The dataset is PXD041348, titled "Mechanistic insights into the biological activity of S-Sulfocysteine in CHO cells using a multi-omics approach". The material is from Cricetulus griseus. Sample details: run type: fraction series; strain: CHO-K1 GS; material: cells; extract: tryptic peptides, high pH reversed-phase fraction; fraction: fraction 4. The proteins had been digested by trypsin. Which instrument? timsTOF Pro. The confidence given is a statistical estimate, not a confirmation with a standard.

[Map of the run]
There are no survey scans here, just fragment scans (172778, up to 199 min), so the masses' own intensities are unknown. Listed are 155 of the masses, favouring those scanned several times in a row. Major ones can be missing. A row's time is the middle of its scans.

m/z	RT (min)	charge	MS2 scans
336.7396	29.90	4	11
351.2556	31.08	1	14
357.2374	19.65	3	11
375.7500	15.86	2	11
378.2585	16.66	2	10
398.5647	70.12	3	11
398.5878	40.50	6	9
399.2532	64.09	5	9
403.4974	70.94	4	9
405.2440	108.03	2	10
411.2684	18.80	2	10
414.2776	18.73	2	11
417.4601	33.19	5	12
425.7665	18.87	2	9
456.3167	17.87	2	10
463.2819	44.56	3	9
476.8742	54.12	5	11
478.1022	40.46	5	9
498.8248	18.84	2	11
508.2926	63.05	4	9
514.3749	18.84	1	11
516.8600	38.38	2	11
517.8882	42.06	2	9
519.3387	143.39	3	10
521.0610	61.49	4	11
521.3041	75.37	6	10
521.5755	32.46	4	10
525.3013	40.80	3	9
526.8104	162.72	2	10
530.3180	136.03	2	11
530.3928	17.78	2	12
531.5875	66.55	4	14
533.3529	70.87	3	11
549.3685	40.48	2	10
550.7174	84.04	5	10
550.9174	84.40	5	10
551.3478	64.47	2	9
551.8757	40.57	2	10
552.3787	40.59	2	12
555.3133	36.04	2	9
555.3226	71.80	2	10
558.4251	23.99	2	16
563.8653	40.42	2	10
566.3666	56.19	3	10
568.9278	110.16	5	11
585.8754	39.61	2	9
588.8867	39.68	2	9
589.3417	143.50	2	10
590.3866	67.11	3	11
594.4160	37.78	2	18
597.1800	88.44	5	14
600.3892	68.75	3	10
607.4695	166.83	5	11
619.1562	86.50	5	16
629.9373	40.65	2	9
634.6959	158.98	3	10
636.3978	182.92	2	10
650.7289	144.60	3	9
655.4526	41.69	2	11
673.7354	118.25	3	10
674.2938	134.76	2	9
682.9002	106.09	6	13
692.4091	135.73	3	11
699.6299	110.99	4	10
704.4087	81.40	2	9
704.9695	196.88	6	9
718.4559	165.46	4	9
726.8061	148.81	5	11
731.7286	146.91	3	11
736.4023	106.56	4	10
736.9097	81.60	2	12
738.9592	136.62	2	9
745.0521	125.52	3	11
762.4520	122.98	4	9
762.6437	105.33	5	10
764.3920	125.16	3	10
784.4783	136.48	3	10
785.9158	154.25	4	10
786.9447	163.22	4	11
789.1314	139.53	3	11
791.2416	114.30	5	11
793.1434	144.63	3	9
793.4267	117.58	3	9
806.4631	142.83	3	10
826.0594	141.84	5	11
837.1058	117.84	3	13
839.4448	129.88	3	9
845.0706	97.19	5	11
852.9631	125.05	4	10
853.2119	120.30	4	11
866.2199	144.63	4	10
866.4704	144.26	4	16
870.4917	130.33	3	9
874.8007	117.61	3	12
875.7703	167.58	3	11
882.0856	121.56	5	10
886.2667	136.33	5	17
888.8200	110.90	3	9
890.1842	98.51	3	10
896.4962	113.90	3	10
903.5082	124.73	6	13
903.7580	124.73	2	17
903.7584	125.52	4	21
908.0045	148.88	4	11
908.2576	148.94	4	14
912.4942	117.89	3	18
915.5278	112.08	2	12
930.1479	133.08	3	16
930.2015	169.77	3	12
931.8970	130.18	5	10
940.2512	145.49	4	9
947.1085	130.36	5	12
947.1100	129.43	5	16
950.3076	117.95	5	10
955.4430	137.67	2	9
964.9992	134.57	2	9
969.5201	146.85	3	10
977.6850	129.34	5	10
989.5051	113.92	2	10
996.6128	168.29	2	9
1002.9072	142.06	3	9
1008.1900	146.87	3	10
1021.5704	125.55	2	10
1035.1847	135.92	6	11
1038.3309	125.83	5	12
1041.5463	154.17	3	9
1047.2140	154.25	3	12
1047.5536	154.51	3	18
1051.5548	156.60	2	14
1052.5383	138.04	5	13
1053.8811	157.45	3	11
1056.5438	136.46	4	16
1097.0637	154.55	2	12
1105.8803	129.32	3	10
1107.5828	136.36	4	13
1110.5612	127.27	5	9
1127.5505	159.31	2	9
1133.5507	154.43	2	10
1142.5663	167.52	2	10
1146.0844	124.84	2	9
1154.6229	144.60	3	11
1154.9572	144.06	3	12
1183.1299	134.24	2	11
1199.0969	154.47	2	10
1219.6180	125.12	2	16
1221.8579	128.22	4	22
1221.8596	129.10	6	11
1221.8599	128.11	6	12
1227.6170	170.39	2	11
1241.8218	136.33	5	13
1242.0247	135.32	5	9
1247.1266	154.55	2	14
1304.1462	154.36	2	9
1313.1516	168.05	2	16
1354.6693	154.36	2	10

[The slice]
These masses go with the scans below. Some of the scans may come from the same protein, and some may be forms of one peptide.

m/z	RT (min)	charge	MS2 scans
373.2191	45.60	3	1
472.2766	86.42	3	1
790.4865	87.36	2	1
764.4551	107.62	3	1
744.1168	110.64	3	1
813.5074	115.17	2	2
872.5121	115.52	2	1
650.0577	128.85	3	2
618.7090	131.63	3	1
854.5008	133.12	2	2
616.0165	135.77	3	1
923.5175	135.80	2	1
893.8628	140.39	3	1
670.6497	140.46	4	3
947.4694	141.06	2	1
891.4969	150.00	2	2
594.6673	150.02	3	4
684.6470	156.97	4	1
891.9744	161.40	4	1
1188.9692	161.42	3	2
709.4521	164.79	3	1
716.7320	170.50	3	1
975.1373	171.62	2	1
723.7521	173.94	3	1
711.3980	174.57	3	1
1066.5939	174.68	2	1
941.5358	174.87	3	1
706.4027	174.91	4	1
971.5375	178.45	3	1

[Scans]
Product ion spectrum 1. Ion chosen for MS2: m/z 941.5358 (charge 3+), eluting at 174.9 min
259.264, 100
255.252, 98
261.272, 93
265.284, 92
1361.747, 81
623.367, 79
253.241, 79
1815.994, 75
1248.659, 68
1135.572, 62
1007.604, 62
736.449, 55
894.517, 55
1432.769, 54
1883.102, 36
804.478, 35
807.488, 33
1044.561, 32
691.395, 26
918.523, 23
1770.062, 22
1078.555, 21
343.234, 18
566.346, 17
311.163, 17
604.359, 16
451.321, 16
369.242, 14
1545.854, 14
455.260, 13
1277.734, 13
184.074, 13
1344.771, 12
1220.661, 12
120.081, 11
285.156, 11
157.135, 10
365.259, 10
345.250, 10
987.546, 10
Explained peaks:
451.321	y1 +K[+304.2071]
566.346	y2 +D
623.367	y3 +G
736.449	y4 +L
807.488	y5 +A
894.517	y6 +S
1007.604	y7 +I
1277.734	y10 +GNV
604.359	b3 +[+304.2071]-EGI
691.395	b4 +S
804.478	b5 +I
918.523	b6 +N
1078.555	b7 +C[+57.0215]
1135.572	b8 +G
1248.659	b9 +L
1361.747	b10 +L
1432.769	b11 +A
1545.854	b12 +L
1815.994	b15 +GNV
1220.661	a9
285.156	internal LGN
Sequence: [+304.2071]-EGISINC[+57.0215]GLLALGNVISALGDK[+304.2071] (99%)

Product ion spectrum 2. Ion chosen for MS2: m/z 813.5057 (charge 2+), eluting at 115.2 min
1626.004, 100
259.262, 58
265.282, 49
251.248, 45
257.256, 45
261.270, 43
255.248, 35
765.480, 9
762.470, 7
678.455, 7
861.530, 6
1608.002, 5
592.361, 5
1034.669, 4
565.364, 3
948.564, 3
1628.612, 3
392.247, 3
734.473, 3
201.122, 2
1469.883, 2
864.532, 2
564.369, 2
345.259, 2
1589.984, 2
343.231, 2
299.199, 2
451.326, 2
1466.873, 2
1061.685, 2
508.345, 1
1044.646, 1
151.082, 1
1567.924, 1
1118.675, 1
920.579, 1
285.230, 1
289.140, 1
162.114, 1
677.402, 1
Explained peaks:
451.326	y1 +K[+304.2071]
508.345	y2 +G
1034.669	y8
392.247	b1 +[+304.2071]-S
592.361	b3 +TV
1118.675	b9
861.530	y6-NH3
564.369	a3
Sequence: [+304.2071]-STVGVAVLSGK[+304.2071] (20%); [+304.2071]-IC[+57.0215]VALSRAK[+304.2071] (5%)
The fragments do not clearly separate these candidates.

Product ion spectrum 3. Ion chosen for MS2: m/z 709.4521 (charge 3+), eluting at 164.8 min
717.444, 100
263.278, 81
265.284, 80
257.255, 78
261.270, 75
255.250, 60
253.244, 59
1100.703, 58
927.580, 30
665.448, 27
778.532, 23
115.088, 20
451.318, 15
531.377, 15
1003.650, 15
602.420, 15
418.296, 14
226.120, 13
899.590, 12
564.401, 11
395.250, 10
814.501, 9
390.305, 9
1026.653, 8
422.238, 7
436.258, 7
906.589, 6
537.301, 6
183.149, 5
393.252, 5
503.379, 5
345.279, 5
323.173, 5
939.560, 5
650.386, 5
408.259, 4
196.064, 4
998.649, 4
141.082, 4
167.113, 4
Explained peaks:
451.318	y1 +K[+304.2071]
564.401	y2 +I
665.448	y3 +T
778.532	y4 +L
906.589	y5 +Q
1003.650	y6 +P
1100.703	y7 +P
418.296	b1 +[+304.2071]-L
531.377	b2 +L
602.420	b3 +A
717.444	b4 +D
814.501	b5 +P
927.580	b6 +L
1026.653	b7 +V
390.305	a1
503.379	a2
899.590	a6
998.649	a7
323.173	internal PPQ
422.238	internal VPPQ
537.301	internal PPQLT
650.386	internal PPQLTI
Sequence: [+304.2071]-LLADPLVPPQLTIK[+304.2071] (99%)

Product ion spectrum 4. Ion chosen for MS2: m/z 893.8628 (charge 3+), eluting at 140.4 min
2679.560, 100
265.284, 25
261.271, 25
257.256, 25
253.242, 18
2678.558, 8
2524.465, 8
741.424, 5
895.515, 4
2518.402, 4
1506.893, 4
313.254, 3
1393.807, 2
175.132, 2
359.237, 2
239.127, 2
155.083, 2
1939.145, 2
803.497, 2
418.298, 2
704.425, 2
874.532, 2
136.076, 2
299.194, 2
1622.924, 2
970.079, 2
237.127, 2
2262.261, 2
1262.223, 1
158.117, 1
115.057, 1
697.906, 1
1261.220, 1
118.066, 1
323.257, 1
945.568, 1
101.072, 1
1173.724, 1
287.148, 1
Explained peaks:
359.237	y3 +AIR
741.424	y7
1173.724	y8 +K[+304.2071]
1393.807	y10 +GY
1506.893	y11 +L
2262.261	y19
418.298	b1 +[+304.2071]-I
704.425	b4 +ASQ
803.497	b5 +V
874.532	b6 +A
945.568	b7 +A
1939.145	b13
970.079	b13++
2679.560	prec
101.072	immonium Q
136.076	immonium Y
Sequence: [+304.2071]-IASQVAALDLGYK[+304.2071]PGIDAIR (90%)

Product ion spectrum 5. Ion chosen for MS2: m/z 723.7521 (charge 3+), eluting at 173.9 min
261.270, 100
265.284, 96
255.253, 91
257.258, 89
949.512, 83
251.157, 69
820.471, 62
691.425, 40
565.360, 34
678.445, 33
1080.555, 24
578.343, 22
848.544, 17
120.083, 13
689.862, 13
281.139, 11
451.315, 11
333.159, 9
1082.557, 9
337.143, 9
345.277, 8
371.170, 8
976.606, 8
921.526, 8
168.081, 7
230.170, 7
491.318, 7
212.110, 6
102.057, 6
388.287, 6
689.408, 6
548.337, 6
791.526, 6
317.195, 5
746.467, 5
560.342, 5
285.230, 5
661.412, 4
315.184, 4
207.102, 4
Explained peaks:
451.315	y1 +K[+304.2071]
565.360	y2 +N
678.445	y3 +L
791.526	y4 +L
848.544	y5 +G
976.606	y6 +Q
491.318	b2 +[+304.2071]-VS
578.343	b3 +S
691.425	b4 +L
820.471	b5 +E
949.512	b6 +E
1080.555	b7 +M
548.337	y2-NH3
661.412	y3-NH3
560.342	b3-H2O
Sequence: [+304.2071]-VSSLEEMLQGLLNK[+304.2071] (99%)

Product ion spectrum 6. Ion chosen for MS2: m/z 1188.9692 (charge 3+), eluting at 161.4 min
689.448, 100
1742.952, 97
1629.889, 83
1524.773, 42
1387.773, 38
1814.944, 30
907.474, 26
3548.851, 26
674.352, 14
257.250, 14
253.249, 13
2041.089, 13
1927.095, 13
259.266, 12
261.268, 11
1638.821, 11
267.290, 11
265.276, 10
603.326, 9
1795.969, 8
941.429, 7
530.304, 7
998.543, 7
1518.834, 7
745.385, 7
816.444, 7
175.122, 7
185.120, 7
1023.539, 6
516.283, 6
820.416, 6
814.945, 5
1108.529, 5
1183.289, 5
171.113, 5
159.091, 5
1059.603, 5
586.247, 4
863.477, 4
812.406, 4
Explained peaks:
175.122	y1 +R
516.283	y5
603.326	y6 +S
674.352	y7 +A
745.385	y8 +A
1524.773	y15
1638.821	y16 +N
689.448	b4
1059.603	b8
1387.773	b11 +SQI
1629.889	b13 +NQ
1742.952	b14 +I
1927.095	b16 +AL
2041.089	b17 +N
1023.539	y20-H2O++
1795.969	b15-H2O
1183.289	prec-NH3+++
171.113	internal VA
586.247	internal PSGESQ
Sequence: [+304.2071]-TVAIPSGESQINQIALNPTGTFLYAASGNAVR (90%)

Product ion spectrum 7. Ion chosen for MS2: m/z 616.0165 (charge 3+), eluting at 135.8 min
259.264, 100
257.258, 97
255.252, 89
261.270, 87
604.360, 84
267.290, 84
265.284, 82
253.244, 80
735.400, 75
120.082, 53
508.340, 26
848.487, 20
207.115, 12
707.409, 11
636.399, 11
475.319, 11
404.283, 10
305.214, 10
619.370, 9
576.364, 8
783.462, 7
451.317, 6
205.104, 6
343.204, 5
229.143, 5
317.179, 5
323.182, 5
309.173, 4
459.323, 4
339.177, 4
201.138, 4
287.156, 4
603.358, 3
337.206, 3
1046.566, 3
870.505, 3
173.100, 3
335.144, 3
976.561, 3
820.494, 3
Explained peaks:
451.317	y1 +K[+304.2071]
508.340	y2 +G
636.399	y3 +Q
783.462	y4 +F
870.505	y5 +S
404.283	b1 +[+304.2071]-V
475.319	b2 +A
604.360	b3 +E
735.400	b4 +M
848.487	b5 +L
619.370	y3-NH3
576.364	a3
707.409	a4
820.494	a5
120.082	immonium F
305.214	cleaved tag
Sequence: [+304.2071]-VAEMLQSFQGK[+304.2071] (99%)

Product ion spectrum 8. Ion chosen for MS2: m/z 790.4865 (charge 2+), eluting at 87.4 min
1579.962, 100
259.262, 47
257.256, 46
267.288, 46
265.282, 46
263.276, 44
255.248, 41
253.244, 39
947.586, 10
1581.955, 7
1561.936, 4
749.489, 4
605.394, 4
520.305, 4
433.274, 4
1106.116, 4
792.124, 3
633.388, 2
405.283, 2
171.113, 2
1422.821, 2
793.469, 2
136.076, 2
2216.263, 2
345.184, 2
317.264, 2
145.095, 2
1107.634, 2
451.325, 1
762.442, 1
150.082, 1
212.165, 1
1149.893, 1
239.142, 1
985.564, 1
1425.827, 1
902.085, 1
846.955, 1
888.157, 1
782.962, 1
Explained peaks:
451.325	y1 +K[+304.2071]
749.489	y4 +GLQ
947.586	y6 +PT
433.274	b1 +[+304.2071]-Q
520.305	b2 +S
633.388	b3 +L
405.283	a1
605.394	a3
1579.962	prec
Sequence: [+304.2071]-QSLPTGLQK[+304.2071] (90%)

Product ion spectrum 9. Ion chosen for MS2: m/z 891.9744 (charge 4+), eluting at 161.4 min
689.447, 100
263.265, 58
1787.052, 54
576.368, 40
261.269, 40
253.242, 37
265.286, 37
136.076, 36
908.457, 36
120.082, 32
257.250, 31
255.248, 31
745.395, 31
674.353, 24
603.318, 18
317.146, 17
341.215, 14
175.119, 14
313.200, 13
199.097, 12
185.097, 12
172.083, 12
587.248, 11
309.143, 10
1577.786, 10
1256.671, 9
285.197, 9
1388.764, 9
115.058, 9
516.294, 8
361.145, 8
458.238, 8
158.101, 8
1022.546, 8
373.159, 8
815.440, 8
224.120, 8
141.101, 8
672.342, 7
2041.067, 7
Same neutral mass as scan 6, in a different charge state and at about the same time. Recurring here: that scan's b4, y1, y5, y6, y7 and y8.
Explained peaks:
175.119	y1 +R
516.294	y5
603.318	y6 +S
674.353	y7 +A
745.395	y8 +A
908.457	y9 +Y
576.368	b3 +[+304.2071]-TVA
689.447	b4 +I
1256.671	b10-H2O
120.082	immonium F
136.076	immonium Y
Sequence: [+304.2071]-TVAIPSGESQINQIALNPTGTFLYAASGNAVR (90%)

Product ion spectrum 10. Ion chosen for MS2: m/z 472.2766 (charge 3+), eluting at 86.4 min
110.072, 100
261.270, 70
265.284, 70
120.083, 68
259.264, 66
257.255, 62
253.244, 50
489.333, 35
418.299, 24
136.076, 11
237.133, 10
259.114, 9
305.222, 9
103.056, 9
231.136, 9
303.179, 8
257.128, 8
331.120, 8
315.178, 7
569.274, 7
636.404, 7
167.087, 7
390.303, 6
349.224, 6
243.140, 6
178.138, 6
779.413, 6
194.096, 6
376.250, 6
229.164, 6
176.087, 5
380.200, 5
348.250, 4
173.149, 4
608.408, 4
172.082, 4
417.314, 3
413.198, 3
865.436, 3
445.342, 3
Explained peaks:
303.179	y2 +QR
569.274	y4 +HE
779.413	y6 +PL
418.299	b1 +[+304.2071]-I
489.333	b2 +A
636.404	b3 +F
390.303	a1
608.408	a3
110.072	immonium H
120.083	immonium F
Sequence: [+304.2071]-IAFPLHEQR (98%)

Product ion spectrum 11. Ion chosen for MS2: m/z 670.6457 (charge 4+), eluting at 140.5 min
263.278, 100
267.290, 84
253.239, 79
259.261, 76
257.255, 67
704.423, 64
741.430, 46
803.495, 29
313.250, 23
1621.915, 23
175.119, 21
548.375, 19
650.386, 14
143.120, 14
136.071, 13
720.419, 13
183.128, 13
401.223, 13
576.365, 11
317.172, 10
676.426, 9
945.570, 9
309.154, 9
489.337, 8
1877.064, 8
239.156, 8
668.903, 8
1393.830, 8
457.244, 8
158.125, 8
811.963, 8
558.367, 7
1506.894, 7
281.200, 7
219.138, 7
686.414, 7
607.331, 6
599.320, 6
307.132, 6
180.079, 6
The same neutral mass as scan 4, in a different charge state and at about the same time. The peaks in common include scan 4's b4, b5, b7, y7, y10 and y11.
Explained peaks:
175.119	y1 +R
741.430	y7
668.903	y9++ +YK[+304.2071]
1393.830	y10 +G
1506.894	y11 +L
1621.915	y12 +D
1877.064	y15 +AAL
489.337	b2 +[+304.2071]-IA
576.365	b3 +S
704.423	b4 +Q
803.495	b5 +V
945.570	b7 +AA
457.244	y4-NH3
558.367	b3-H2O
686.414	b4-H2O
548.375	a3
Sequence: [+304.2071]-IASQVAALDLGYK[+304.2071]PGIDAIR (99%)

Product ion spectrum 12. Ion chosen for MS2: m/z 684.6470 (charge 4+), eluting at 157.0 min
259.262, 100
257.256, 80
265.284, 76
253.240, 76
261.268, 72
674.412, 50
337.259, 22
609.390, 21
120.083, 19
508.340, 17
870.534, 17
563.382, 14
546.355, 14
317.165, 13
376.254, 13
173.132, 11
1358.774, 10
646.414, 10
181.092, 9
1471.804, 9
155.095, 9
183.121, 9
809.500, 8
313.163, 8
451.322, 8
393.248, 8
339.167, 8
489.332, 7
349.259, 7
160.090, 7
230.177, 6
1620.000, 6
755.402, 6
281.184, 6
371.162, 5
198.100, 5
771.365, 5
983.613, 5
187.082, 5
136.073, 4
Explained peaks:
451.322	y1 +K[+304.2071]
508.340	y2 +G
609.390	y3 +T
809.500	y5 +SL
376.254	b1 +[+304.2071]-A
489.332	b2 +L
546.355	b3 +G
674.412	b4 +Q
870.534	b6 +PV
983.613	b7 +L
646.414	a4
Sequence: [+304.2071]-ALGQPVLQNLAMTGEVSLTGK[+304.2071] (99%)

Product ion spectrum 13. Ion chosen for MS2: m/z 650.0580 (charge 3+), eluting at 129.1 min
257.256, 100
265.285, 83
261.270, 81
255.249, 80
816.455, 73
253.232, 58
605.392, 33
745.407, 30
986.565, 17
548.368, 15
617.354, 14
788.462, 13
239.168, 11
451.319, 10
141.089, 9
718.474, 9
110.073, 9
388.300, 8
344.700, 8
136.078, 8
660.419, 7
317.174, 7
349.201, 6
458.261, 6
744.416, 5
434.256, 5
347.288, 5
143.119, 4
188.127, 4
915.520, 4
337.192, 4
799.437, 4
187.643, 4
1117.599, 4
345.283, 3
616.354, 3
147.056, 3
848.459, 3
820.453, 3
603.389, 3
Explained peaks:
451.319	y1 +K[+304.2071]
548.368	y2 +P
605.392	y3 +G
718.474	y4 +I
617.354	b4
745.407	b6 +AG
816.455	b7 +A
915.520	b8 +V
986.565	b9 +A
1117.599	b10 +M
788.462	a7
Sequence: [+304.2071]-PTGGAGAVAMLIGPK[+304.2071] (99%)

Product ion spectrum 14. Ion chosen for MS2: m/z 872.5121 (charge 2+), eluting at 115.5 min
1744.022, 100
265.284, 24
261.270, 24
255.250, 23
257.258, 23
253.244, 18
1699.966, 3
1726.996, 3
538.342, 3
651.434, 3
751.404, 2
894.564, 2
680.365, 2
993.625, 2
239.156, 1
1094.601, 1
Explained peaks:
651.434	y3 +LSK[+304.2071]
894.564	y6 +GSV
993.625	y7 +V
680.365	b3 +[+304.2071]-NFN
751.404	b4 +A
1744.022	prec
Sequence: [+304.2071]-NFNAVGSVLSK[+304.2071] (90%)

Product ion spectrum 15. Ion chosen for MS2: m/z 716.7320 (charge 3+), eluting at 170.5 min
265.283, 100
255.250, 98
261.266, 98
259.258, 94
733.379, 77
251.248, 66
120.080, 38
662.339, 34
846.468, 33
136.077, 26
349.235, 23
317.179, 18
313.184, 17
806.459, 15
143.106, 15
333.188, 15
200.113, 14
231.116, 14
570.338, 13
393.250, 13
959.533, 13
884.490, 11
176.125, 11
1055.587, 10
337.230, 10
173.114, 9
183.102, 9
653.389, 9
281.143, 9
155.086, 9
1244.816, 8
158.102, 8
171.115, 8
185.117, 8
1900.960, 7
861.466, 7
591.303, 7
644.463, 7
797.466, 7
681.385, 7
Explained peaks:
861.466	y7
591.303	b3 +[+304.2071]-NDG
662.339	b4 +A
733.379	b5 +A
846.468	b6 +I
959.533	b7 +L
570.338	y5-CH4SO
797.466	y7-CH4SO
884.490	y8-CH4SO
Sequence: [+304.2071]-NDGAAILAAVSNIAQM[+15.9949]IR (90%)

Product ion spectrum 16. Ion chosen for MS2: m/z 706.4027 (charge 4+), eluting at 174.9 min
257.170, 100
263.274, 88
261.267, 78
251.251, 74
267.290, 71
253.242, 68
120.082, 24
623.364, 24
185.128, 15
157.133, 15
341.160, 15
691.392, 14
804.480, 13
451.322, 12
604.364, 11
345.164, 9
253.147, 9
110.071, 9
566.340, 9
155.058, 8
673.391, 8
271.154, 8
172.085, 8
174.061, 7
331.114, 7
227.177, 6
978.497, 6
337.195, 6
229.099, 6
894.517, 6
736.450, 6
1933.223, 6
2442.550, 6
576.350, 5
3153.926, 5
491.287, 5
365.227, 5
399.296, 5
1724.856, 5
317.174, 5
The same neutral mass as scan 1, in a different charge state and at about the same time. The peaks in common include scan 1's b3, b4, b5, y1, y2, y3, y4 and y6.
Explained peaks:
451.322	y1 +K[+304.2071]
566.340	y2 +D
623.364	y3 +G
736.450	y4 +L
894.517	y6 +SA
491.287	b2 +[+304.2071]-EG
604.364	b3 +I
691.392	b4 +S
804.480	b5 +I
673.391	b4-H2O
Sequence: [+304.2071]-EGISINC[+57.0215]GLLALGNVISALGDK[+304.2071] (90%)

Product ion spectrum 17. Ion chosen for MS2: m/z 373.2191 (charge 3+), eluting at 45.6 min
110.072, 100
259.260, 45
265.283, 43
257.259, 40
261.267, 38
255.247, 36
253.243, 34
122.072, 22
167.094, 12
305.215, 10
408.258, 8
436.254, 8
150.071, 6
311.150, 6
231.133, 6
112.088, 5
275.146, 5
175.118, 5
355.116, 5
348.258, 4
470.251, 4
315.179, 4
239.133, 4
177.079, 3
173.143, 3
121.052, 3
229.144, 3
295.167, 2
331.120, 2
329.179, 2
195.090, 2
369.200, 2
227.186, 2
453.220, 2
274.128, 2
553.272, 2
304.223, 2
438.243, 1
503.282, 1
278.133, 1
Explained peaks:
175.118	y1 +R
369.200	y3 +GH
470.251	y4 +T
436.254	b1 +[+304.2071]-M
453.220	y4-NH3
408.258	a1
110.072	immonium H
112.088	immonium R-NH3
305.215	cleaved tag
Sequence: [+304.2071]-MIVTGHR (95%)

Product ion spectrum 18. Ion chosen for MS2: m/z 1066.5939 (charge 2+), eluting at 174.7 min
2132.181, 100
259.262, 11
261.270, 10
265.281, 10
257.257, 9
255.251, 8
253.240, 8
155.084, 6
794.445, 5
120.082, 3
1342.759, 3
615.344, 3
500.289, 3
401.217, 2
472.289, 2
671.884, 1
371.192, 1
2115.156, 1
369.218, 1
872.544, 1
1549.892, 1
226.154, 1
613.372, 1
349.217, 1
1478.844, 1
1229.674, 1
Explained peaks:
2132.181	prec
Sequence: [+304.2071]-NDGAAILAAVSNIAQMIR (60%)

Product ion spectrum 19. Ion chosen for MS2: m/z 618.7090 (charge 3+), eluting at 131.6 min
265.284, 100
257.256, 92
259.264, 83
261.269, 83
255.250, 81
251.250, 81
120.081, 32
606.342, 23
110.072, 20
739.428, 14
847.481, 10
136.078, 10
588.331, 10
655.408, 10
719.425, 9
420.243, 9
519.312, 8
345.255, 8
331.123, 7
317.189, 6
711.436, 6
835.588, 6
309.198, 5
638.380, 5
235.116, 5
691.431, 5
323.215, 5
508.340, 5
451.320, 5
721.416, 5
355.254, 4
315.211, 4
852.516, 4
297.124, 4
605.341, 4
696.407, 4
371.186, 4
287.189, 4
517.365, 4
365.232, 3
Explained peaks:
451.320	y1 +K[+304.2071]
508.340	y2 +G
655.408	y3 +F
638.380	b3 +[+304.2071]-LYG
739.428	b4 +T
852.516	b5 +I
721.416	b4-H2O
711.436	a4
110.072	immonium H
120.081	immonium F
136.078	immonium Y
Sequence: [+304.2071]-LYGTIPHIFGK[+304.2071] (85%)

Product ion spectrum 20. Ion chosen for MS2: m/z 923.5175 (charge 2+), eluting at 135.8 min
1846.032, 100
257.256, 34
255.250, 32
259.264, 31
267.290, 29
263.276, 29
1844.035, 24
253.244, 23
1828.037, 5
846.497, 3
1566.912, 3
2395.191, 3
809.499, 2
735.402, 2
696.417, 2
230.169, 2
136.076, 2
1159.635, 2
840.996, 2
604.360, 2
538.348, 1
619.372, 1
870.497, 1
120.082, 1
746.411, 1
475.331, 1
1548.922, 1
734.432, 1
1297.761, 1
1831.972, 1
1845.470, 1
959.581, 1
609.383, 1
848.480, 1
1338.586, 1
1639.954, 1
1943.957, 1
The same neutral mass as scan 7, in a different charge state and at about the same time. Recurring here: that scan's b3, b4, b5 and y5.
Explained peaks:
870.497	y5
604.360	b3 +[+304.2071]-VAE
735.402	b4 +M
848.480	b5 +L
619.372	y3-NH3
1846.032	prec
120.082	immonium F
Sequence: [+304.2071]-VAEMLQSFQGK[+304.2071] (90%)

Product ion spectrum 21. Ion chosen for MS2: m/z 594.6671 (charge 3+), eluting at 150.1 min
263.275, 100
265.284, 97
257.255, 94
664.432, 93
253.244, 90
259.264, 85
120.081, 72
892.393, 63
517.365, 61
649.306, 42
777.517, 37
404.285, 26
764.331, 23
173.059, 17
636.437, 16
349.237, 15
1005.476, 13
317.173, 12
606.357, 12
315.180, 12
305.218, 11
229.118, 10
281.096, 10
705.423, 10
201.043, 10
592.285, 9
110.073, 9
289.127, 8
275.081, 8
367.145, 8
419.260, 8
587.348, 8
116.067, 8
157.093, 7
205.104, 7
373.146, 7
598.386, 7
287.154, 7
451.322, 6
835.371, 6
Explained peaks:
592.285	y5
649.306	y6 +G
764.331	y7 +D
835.371	y8 +A
892.393	y9 +G
1005.476	y10 +L
404.285	b1 +[+304.2071]-V
517.365	b2 +L
664.432	b3 +F
777.517	b4 +L
636.437	a3
275.081	internal GGC[+57.0215]
120.081	immonium F
Sequence: [+304.2071]-VLFLLGADGGC[+57.0215]VTR (99%)

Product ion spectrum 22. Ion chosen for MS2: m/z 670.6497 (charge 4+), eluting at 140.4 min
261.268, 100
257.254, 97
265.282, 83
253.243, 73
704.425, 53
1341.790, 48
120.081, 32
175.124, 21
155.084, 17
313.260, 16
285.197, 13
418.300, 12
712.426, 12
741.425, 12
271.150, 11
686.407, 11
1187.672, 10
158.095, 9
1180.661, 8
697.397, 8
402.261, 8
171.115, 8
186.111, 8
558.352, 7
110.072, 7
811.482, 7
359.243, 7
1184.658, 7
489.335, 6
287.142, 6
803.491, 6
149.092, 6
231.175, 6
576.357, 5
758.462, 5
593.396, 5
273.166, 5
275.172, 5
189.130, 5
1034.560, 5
Same neutral mass as scan 4, at another charge and at about the same time. Recurring here: scan 4's b1, b4, b5, y3 and y7.
Explained peaks:
359.243	y3 +AIR
741.425	y7
697.397	y10++ +GYK[+304.2071]
418.300	b1 +[+304.2071]-I
489.335	b2 +A
576.357	b3 +S
704.425	b4 +Q
803.491	b5 +V
158.095	y1-NH3
558.352	b3-H2O
686.407	b4-H2O
1187.672	b18-H2O++
Sequence: [+304.2071]-IASQVAALDLGYK[+304.2071]PGIDAIR (90%)

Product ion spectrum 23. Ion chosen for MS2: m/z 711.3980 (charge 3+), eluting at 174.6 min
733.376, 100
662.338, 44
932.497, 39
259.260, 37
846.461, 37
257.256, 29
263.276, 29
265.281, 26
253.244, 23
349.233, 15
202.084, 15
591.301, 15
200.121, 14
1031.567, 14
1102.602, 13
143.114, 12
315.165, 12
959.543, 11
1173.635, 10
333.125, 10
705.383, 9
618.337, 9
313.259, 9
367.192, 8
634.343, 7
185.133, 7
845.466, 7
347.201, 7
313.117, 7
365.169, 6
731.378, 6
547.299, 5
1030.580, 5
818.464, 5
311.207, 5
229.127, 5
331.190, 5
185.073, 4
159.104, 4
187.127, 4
Relative to scan 15, this peptide measures about 16.00 Da lighter. Shared peaks include scan 15's b3, b4, b5, b6 and b7. Shifted by that mass: that scan's y7 to 845.466.
Explained peaks:
547.299	y4
618.337	y5 +A
845.466	y7 +NI
932.497	y8 +S
1031.567	y9 +V
1102.602	y10 +A
1173.635	y11 +A
591.301	b3 +[+304.2071]-NDG
662.338	b4 +A
733.376	b5 +A
846.461	b6 +I
959.543	b7 +L
1030.580	b8 +A
634.343	a4
705.383	a5
818.464	a6
315.165	internal SNI
Sequence: [+304.2071]-NDGAAILAAVSNIAQMIR (99%)

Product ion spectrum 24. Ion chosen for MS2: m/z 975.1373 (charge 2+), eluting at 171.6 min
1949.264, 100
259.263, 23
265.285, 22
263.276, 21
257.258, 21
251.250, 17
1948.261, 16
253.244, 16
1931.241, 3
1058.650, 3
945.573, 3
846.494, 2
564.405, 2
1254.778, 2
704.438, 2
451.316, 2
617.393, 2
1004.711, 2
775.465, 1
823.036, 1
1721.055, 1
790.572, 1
Explained peaks:
451.316	y1 +K[+304.2071]
564.405	y2 +I
790.572	y4 +LL
1004.711	y6 +LT
617.393	b3 +[+304.2071]-AQL
704.438	b4 +S
775.465	b5 +A
846.494	b6 +A
945.573	b7 +V
1058.650	b8 +L
1254.778	b10-H2O
1949.264	prec
Sequence: [+304.2071]-AQLSAAVLTLLIK[+304.2071] (90%)

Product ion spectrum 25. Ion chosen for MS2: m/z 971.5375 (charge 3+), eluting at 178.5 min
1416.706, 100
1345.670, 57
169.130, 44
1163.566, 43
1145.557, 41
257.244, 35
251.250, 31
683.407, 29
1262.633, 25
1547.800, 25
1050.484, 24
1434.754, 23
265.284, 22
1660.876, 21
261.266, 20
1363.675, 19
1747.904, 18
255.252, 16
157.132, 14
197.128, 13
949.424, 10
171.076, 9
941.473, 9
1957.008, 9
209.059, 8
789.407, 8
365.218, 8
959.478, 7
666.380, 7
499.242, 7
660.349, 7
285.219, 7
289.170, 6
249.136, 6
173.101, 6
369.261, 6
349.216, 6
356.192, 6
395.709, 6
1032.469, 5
Explained peaks:
683.407	y6
789.407	b6
949.424	b7 +C[+57.0215]
1050.484	b8 +T
1163.566	b9 +I
1262.633	b10 +V
1363.675	b11 +T
1547.800	b13 +AL
1660.876	b14 +L
1747.904	b15 +S
356.192	y3-H2O
666.380	y6-NH3
1032.469	b8-H2O
1145.557	b9-H2O
1345.670	b11-H2O
1416.706	b12-H2O
197.128	internal PV
Sequence: [+304.2071]-DGPSAGC[+57.0215]TIVTALLSLALGQPVLQNL (90%)

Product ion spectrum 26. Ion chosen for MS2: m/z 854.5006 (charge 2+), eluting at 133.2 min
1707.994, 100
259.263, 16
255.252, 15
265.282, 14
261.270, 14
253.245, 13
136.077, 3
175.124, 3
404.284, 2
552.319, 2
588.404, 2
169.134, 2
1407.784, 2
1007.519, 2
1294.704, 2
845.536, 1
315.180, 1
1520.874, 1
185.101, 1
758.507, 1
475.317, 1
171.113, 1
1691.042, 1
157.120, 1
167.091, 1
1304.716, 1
Explained peaks:
552.319	y4
1007.519	y9
1304.716	y12 +ALI
404.284	b1 +[+304.2071]-V
475.317	b2 +A
588.404	b3 +L
758.507	b5 +IG
845.536	b6 +S
1707.994	prec
136.077	immonium Y
Sequence: [+304.2071]-VALIGSPVDLTYR (90%)

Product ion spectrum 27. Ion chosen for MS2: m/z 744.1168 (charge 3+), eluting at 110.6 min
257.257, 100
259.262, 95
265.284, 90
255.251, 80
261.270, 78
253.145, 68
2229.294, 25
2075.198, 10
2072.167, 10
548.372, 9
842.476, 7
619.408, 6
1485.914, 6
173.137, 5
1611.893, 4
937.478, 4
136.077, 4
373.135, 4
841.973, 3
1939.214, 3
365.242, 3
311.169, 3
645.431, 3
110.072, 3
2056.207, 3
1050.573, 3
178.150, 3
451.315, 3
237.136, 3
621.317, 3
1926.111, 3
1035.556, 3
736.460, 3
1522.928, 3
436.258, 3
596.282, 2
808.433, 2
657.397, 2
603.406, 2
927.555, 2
Explained peaks:
451.315	y1 +K[+304.2071]
548.372	y2 +P
619.408	y3 +A
436.258	b1 +[+304.2071]-M
596.282	b2 +C[+57.0215]
808.433	b4 +LV
937.478	b5 +E
1050.573	b6 +I
1611.893	b8 +EK[+304.2071]
841.973	b9++ +A
Sequence: [+304.2071]-MC[+57.0215]LVEIEK[+304.2071]APK[+304.2071] (90%)

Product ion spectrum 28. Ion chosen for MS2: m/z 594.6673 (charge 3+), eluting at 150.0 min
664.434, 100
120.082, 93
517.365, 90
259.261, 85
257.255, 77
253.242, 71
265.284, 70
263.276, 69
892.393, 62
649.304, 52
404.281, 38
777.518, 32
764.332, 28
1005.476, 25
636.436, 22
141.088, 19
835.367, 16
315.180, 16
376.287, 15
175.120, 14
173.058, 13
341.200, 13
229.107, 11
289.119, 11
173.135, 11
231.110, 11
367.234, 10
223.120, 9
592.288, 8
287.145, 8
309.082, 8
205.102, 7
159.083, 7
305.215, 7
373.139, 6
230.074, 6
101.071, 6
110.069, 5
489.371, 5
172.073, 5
The same precursor as scan 21 and at about the same time. Shared peaks include that scan's b3, b4, y5, y6, y7, y8, y9 and y10.
Explained peaks:
175.120	y1 +R
592.288	y5
649.304	y6 +G
764.332	y7 +D
835.367	y8 +A
892.393	y9 +G
1005.476	y10 +L
404.281	b1 +[+304.2071]-V
517.365	b2 +L
664.434	b3 +F
777.518	b4 +L
376.287	a1
489.371	a2
636.436	a3
120.082	immonium F
305.215	cleaved tag
Sequence: [+304.2071]-VLFLLGADGGC[+57.0215]VTR (99%)

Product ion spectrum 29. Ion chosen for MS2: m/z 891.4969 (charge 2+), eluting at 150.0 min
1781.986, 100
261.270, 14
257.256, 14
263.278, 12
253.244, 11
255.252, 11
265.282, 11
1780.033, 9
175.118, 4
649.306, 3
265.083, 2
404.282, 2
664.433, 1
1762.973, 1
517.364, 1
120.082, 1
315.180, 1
Same neutral mass as scan 21, in a different charge state and at about the same time. The peaks in common include that scan's b1, b2, b3 and y6.
Explained peaks:
175.118	y1 +R
649.306	y6
404.282	b1 +[+304.2071]-V
517.364	b2 +L
664.433	b3 +F
1781.986	prec
120.082	immonium F
Sequence: [+304.2071]-VLFLLGADGGC[+57.0215]VTR (90%)

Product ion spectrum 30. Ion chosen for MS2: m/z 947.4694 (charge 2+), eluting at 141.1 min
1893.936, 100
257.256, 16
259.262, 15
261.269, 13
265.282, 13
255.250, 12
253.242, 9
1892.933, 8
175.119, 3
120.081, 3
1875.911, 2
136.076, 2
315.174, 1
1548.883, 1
Explained peaks:
175.119	y1 +R
1893.936	prec
120.081	immonium F
Sequence: [+304.2071]-LMFNDFLSSSSDAR (60%)

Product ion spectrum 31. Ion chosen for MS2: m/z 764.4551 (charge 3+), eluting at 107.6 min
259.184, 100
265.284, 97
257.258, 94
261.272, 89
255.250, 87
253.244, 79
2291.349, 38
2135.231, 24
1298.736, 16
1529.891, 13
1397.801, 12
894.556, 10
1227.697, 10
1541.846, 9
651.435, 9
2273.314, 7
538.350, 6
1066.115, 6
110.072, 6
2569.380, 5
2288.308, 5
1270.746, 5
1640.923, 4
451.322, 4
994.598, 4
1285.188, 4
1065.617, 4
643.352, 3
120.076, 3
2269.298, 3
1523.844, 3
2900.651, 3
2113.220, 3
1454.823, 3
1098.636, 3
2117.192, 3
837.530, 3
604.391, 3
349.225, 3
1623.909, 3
Compared with scan 14, the neutral mass is about 547.33 Da heavier. The peaks in common include scan 14's y3 and y6. Moved by the same mass: scan 14's b3 to 1227.697 (b5 here), b4 to 1298.736 (b6 here).
Explained peaks:
451.322	y1 +K[+304.2071]
538.350	y2 +S
651.435	y3 +L
837.530	y5 +SV
894.556	y6 +G
1227.697	b5
1298.736	b6 +A
1397.801	b7 +V
1454.823	b8 +G
1541.846	b9 +S
1640.923	b10 +V
1523.844	b9-H2O
1623.909	b10-NH3
1270.746	a6
2291.349	prec
Sequence: [+304.2071]-DK[+304.2071]NFNAVGSVLSK[+304.2071] (90%)

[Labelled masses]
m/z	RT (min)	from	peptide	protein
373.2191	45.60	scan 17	[+304.2071]-MIVTGHR	Lonp1
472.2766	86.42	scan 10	[+304.2071]-IAFPLHEQR	Lonp1
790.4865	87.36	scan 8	[+304.2071]-QSLPTGLQK[+304.2071]	Vps33a
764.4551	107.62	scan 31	[+304.2071]-DK[+304.2071]NFNAVGSVLSK[+304.2071]	Vps33a
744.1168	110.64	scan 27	[+304.2071]-MC[+57.0215]LVEIEK[+304.2071]APK[+304.2071]	Ndufs1
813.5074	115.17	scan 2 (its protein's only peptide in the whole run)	[+304.2071]-STVGVAVLSGK[+304.2071] (only a guess)	Kelch-like protein 5 isoform X2 (A0A9J7J861), if the peptide is right (rests on one peptide)
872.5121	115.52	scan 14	[+304.2071]-NFNAVGSVLSK[+304.2071]	Vps33a
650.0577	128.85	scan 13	[+304.2071]-PTGGAGAVAMLIGPK[+304.2071]	Hmgcs2
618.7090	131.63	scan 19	[+304.2071]-LYGTIPHIFGK[+304.2071]	Vps33a
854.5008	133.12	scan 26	[+304.2071]-VALIGSPVDLTYR	Ndufs1
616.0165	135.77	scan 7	[+304.2071]-VAEMLQSFQGK[+304.2071]	Ndufs1
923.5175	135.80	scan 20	[+304.2071]-VAEMLQSFQGK[+304.2071]	Ndufs1
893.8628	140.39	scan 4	[+304.2071]-IASQVAALDLGYK[+304.2071]PGIDAIR	Ndufs1
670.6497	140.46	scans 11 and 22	[+304.2071]-IASQVAALDLGYK[+304.2071]PGIDAIR	Ndufs1
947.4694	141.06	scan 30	[+304.2071]-LMFNDFLSSSSDAR (uncertain)	Hmgcs2, if the peptide is right
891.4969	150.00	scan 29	[+304.2071]-VLFLLGADGGC[+57.0215]VTR	Ndufs1
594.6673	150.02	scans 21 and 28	[+304.2071]-VLFLLGADGGC[+57.0215]VTR	Ndufs1
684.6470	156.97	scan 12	[+304.2071]-ALGQPVLQNLAMTGEVSLTGK[+304.2071]	Lonp1
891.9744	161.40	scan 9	[+304.2071]-TVAIPSGESQINQIALNPTGTFLYAASGNAVR	Kinesin-like protein KIF21A (A0A061IJS3)
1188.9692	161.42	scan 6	[+304.2071]-TVAIPSGESQINQIALNPTGTFLYAASGNAVR	Kinesin-like protein KIF21A (A0A061IJS3)
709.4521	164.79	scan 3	[+304.2071]-LLADPLVPPQLTIK[+304.2071]	Ndufs1
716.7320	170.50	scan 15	[+304.2071]-NDGAAILAAVSNIAQM[+15.9949]IR	Ndufs1
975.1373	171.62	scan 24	[+304.2071]-AQLSAAVLTLLIK[+304.2071]	Lonp1
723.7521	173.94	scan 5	[+304.2071]-VSSLEEMLQGLLNK[+304.2071]	Serine hydrolase-like protein isoform X3 (A0A9J7F600)
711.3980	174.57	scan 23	[+304.2071]-NDGAAILAAVSNIAQMIR	Ndufs1
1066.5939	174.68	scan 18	[+304.2071]-NDGAAILAAVSNIAQMIR (uncertain)	Ndufs1, if the peptide is right
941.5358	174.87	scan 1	[+304.2071]-EGISINC[+57.0215]GLLALGNVISALGDK[+304.2071]	Kinesin-like protein KIF21A (A0A061IJS3)
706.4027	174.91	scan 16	[+304.2071]-EGISINC[+57.0215]GLLALGNVISALGDK[+304.2071]	Kinesin-like protein KIF21A (A0A061IJS3)
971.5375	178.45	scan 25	[+304.2071]-DGPSAGC[+57.0215]TIVTALLSLALGQPVLQNL	Lonp1

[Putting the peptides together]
- Scans 1, 6, 9 and 16: 2 peptides of Kinesin-like protein KIF21A (H671_2g5680, A0A061IJS3). These scans cover residues 316-337 and 1452-1483 of its 1682 residues.
- Scans 3, 4, 7, 11, 15, 20, 21, 22, 23, 26, 27, 28 and 29: 7 peptides of NADH-ubiquinone oxidoreductase 75 kDa subunit, mitochondrial (Ndufs1, G3HDL7). These scans cover residues 77-87, 326-336, 429-441, 484-501, 519-538, 544-557 and 679-692 of its 727 residues. Scan 18 may belong here too.
- Scans 8, 14, 19 and 31: 4 peptides of Vacuolar protein sorting-associated protein 33A (Vps33a, A0A8C2MQU4). These scans cover residues 185-195, 302-314 and 528-536 of its 597 residues.
- Scans 10, 12, 17, 24 and 25: 5 peptides of Lon protease homolog, mitochondrial (Lonp1, A0A9J7G0I4). These scans cover residues 204-210, 689-701, 852-888 and 945-953 of its 960 residues.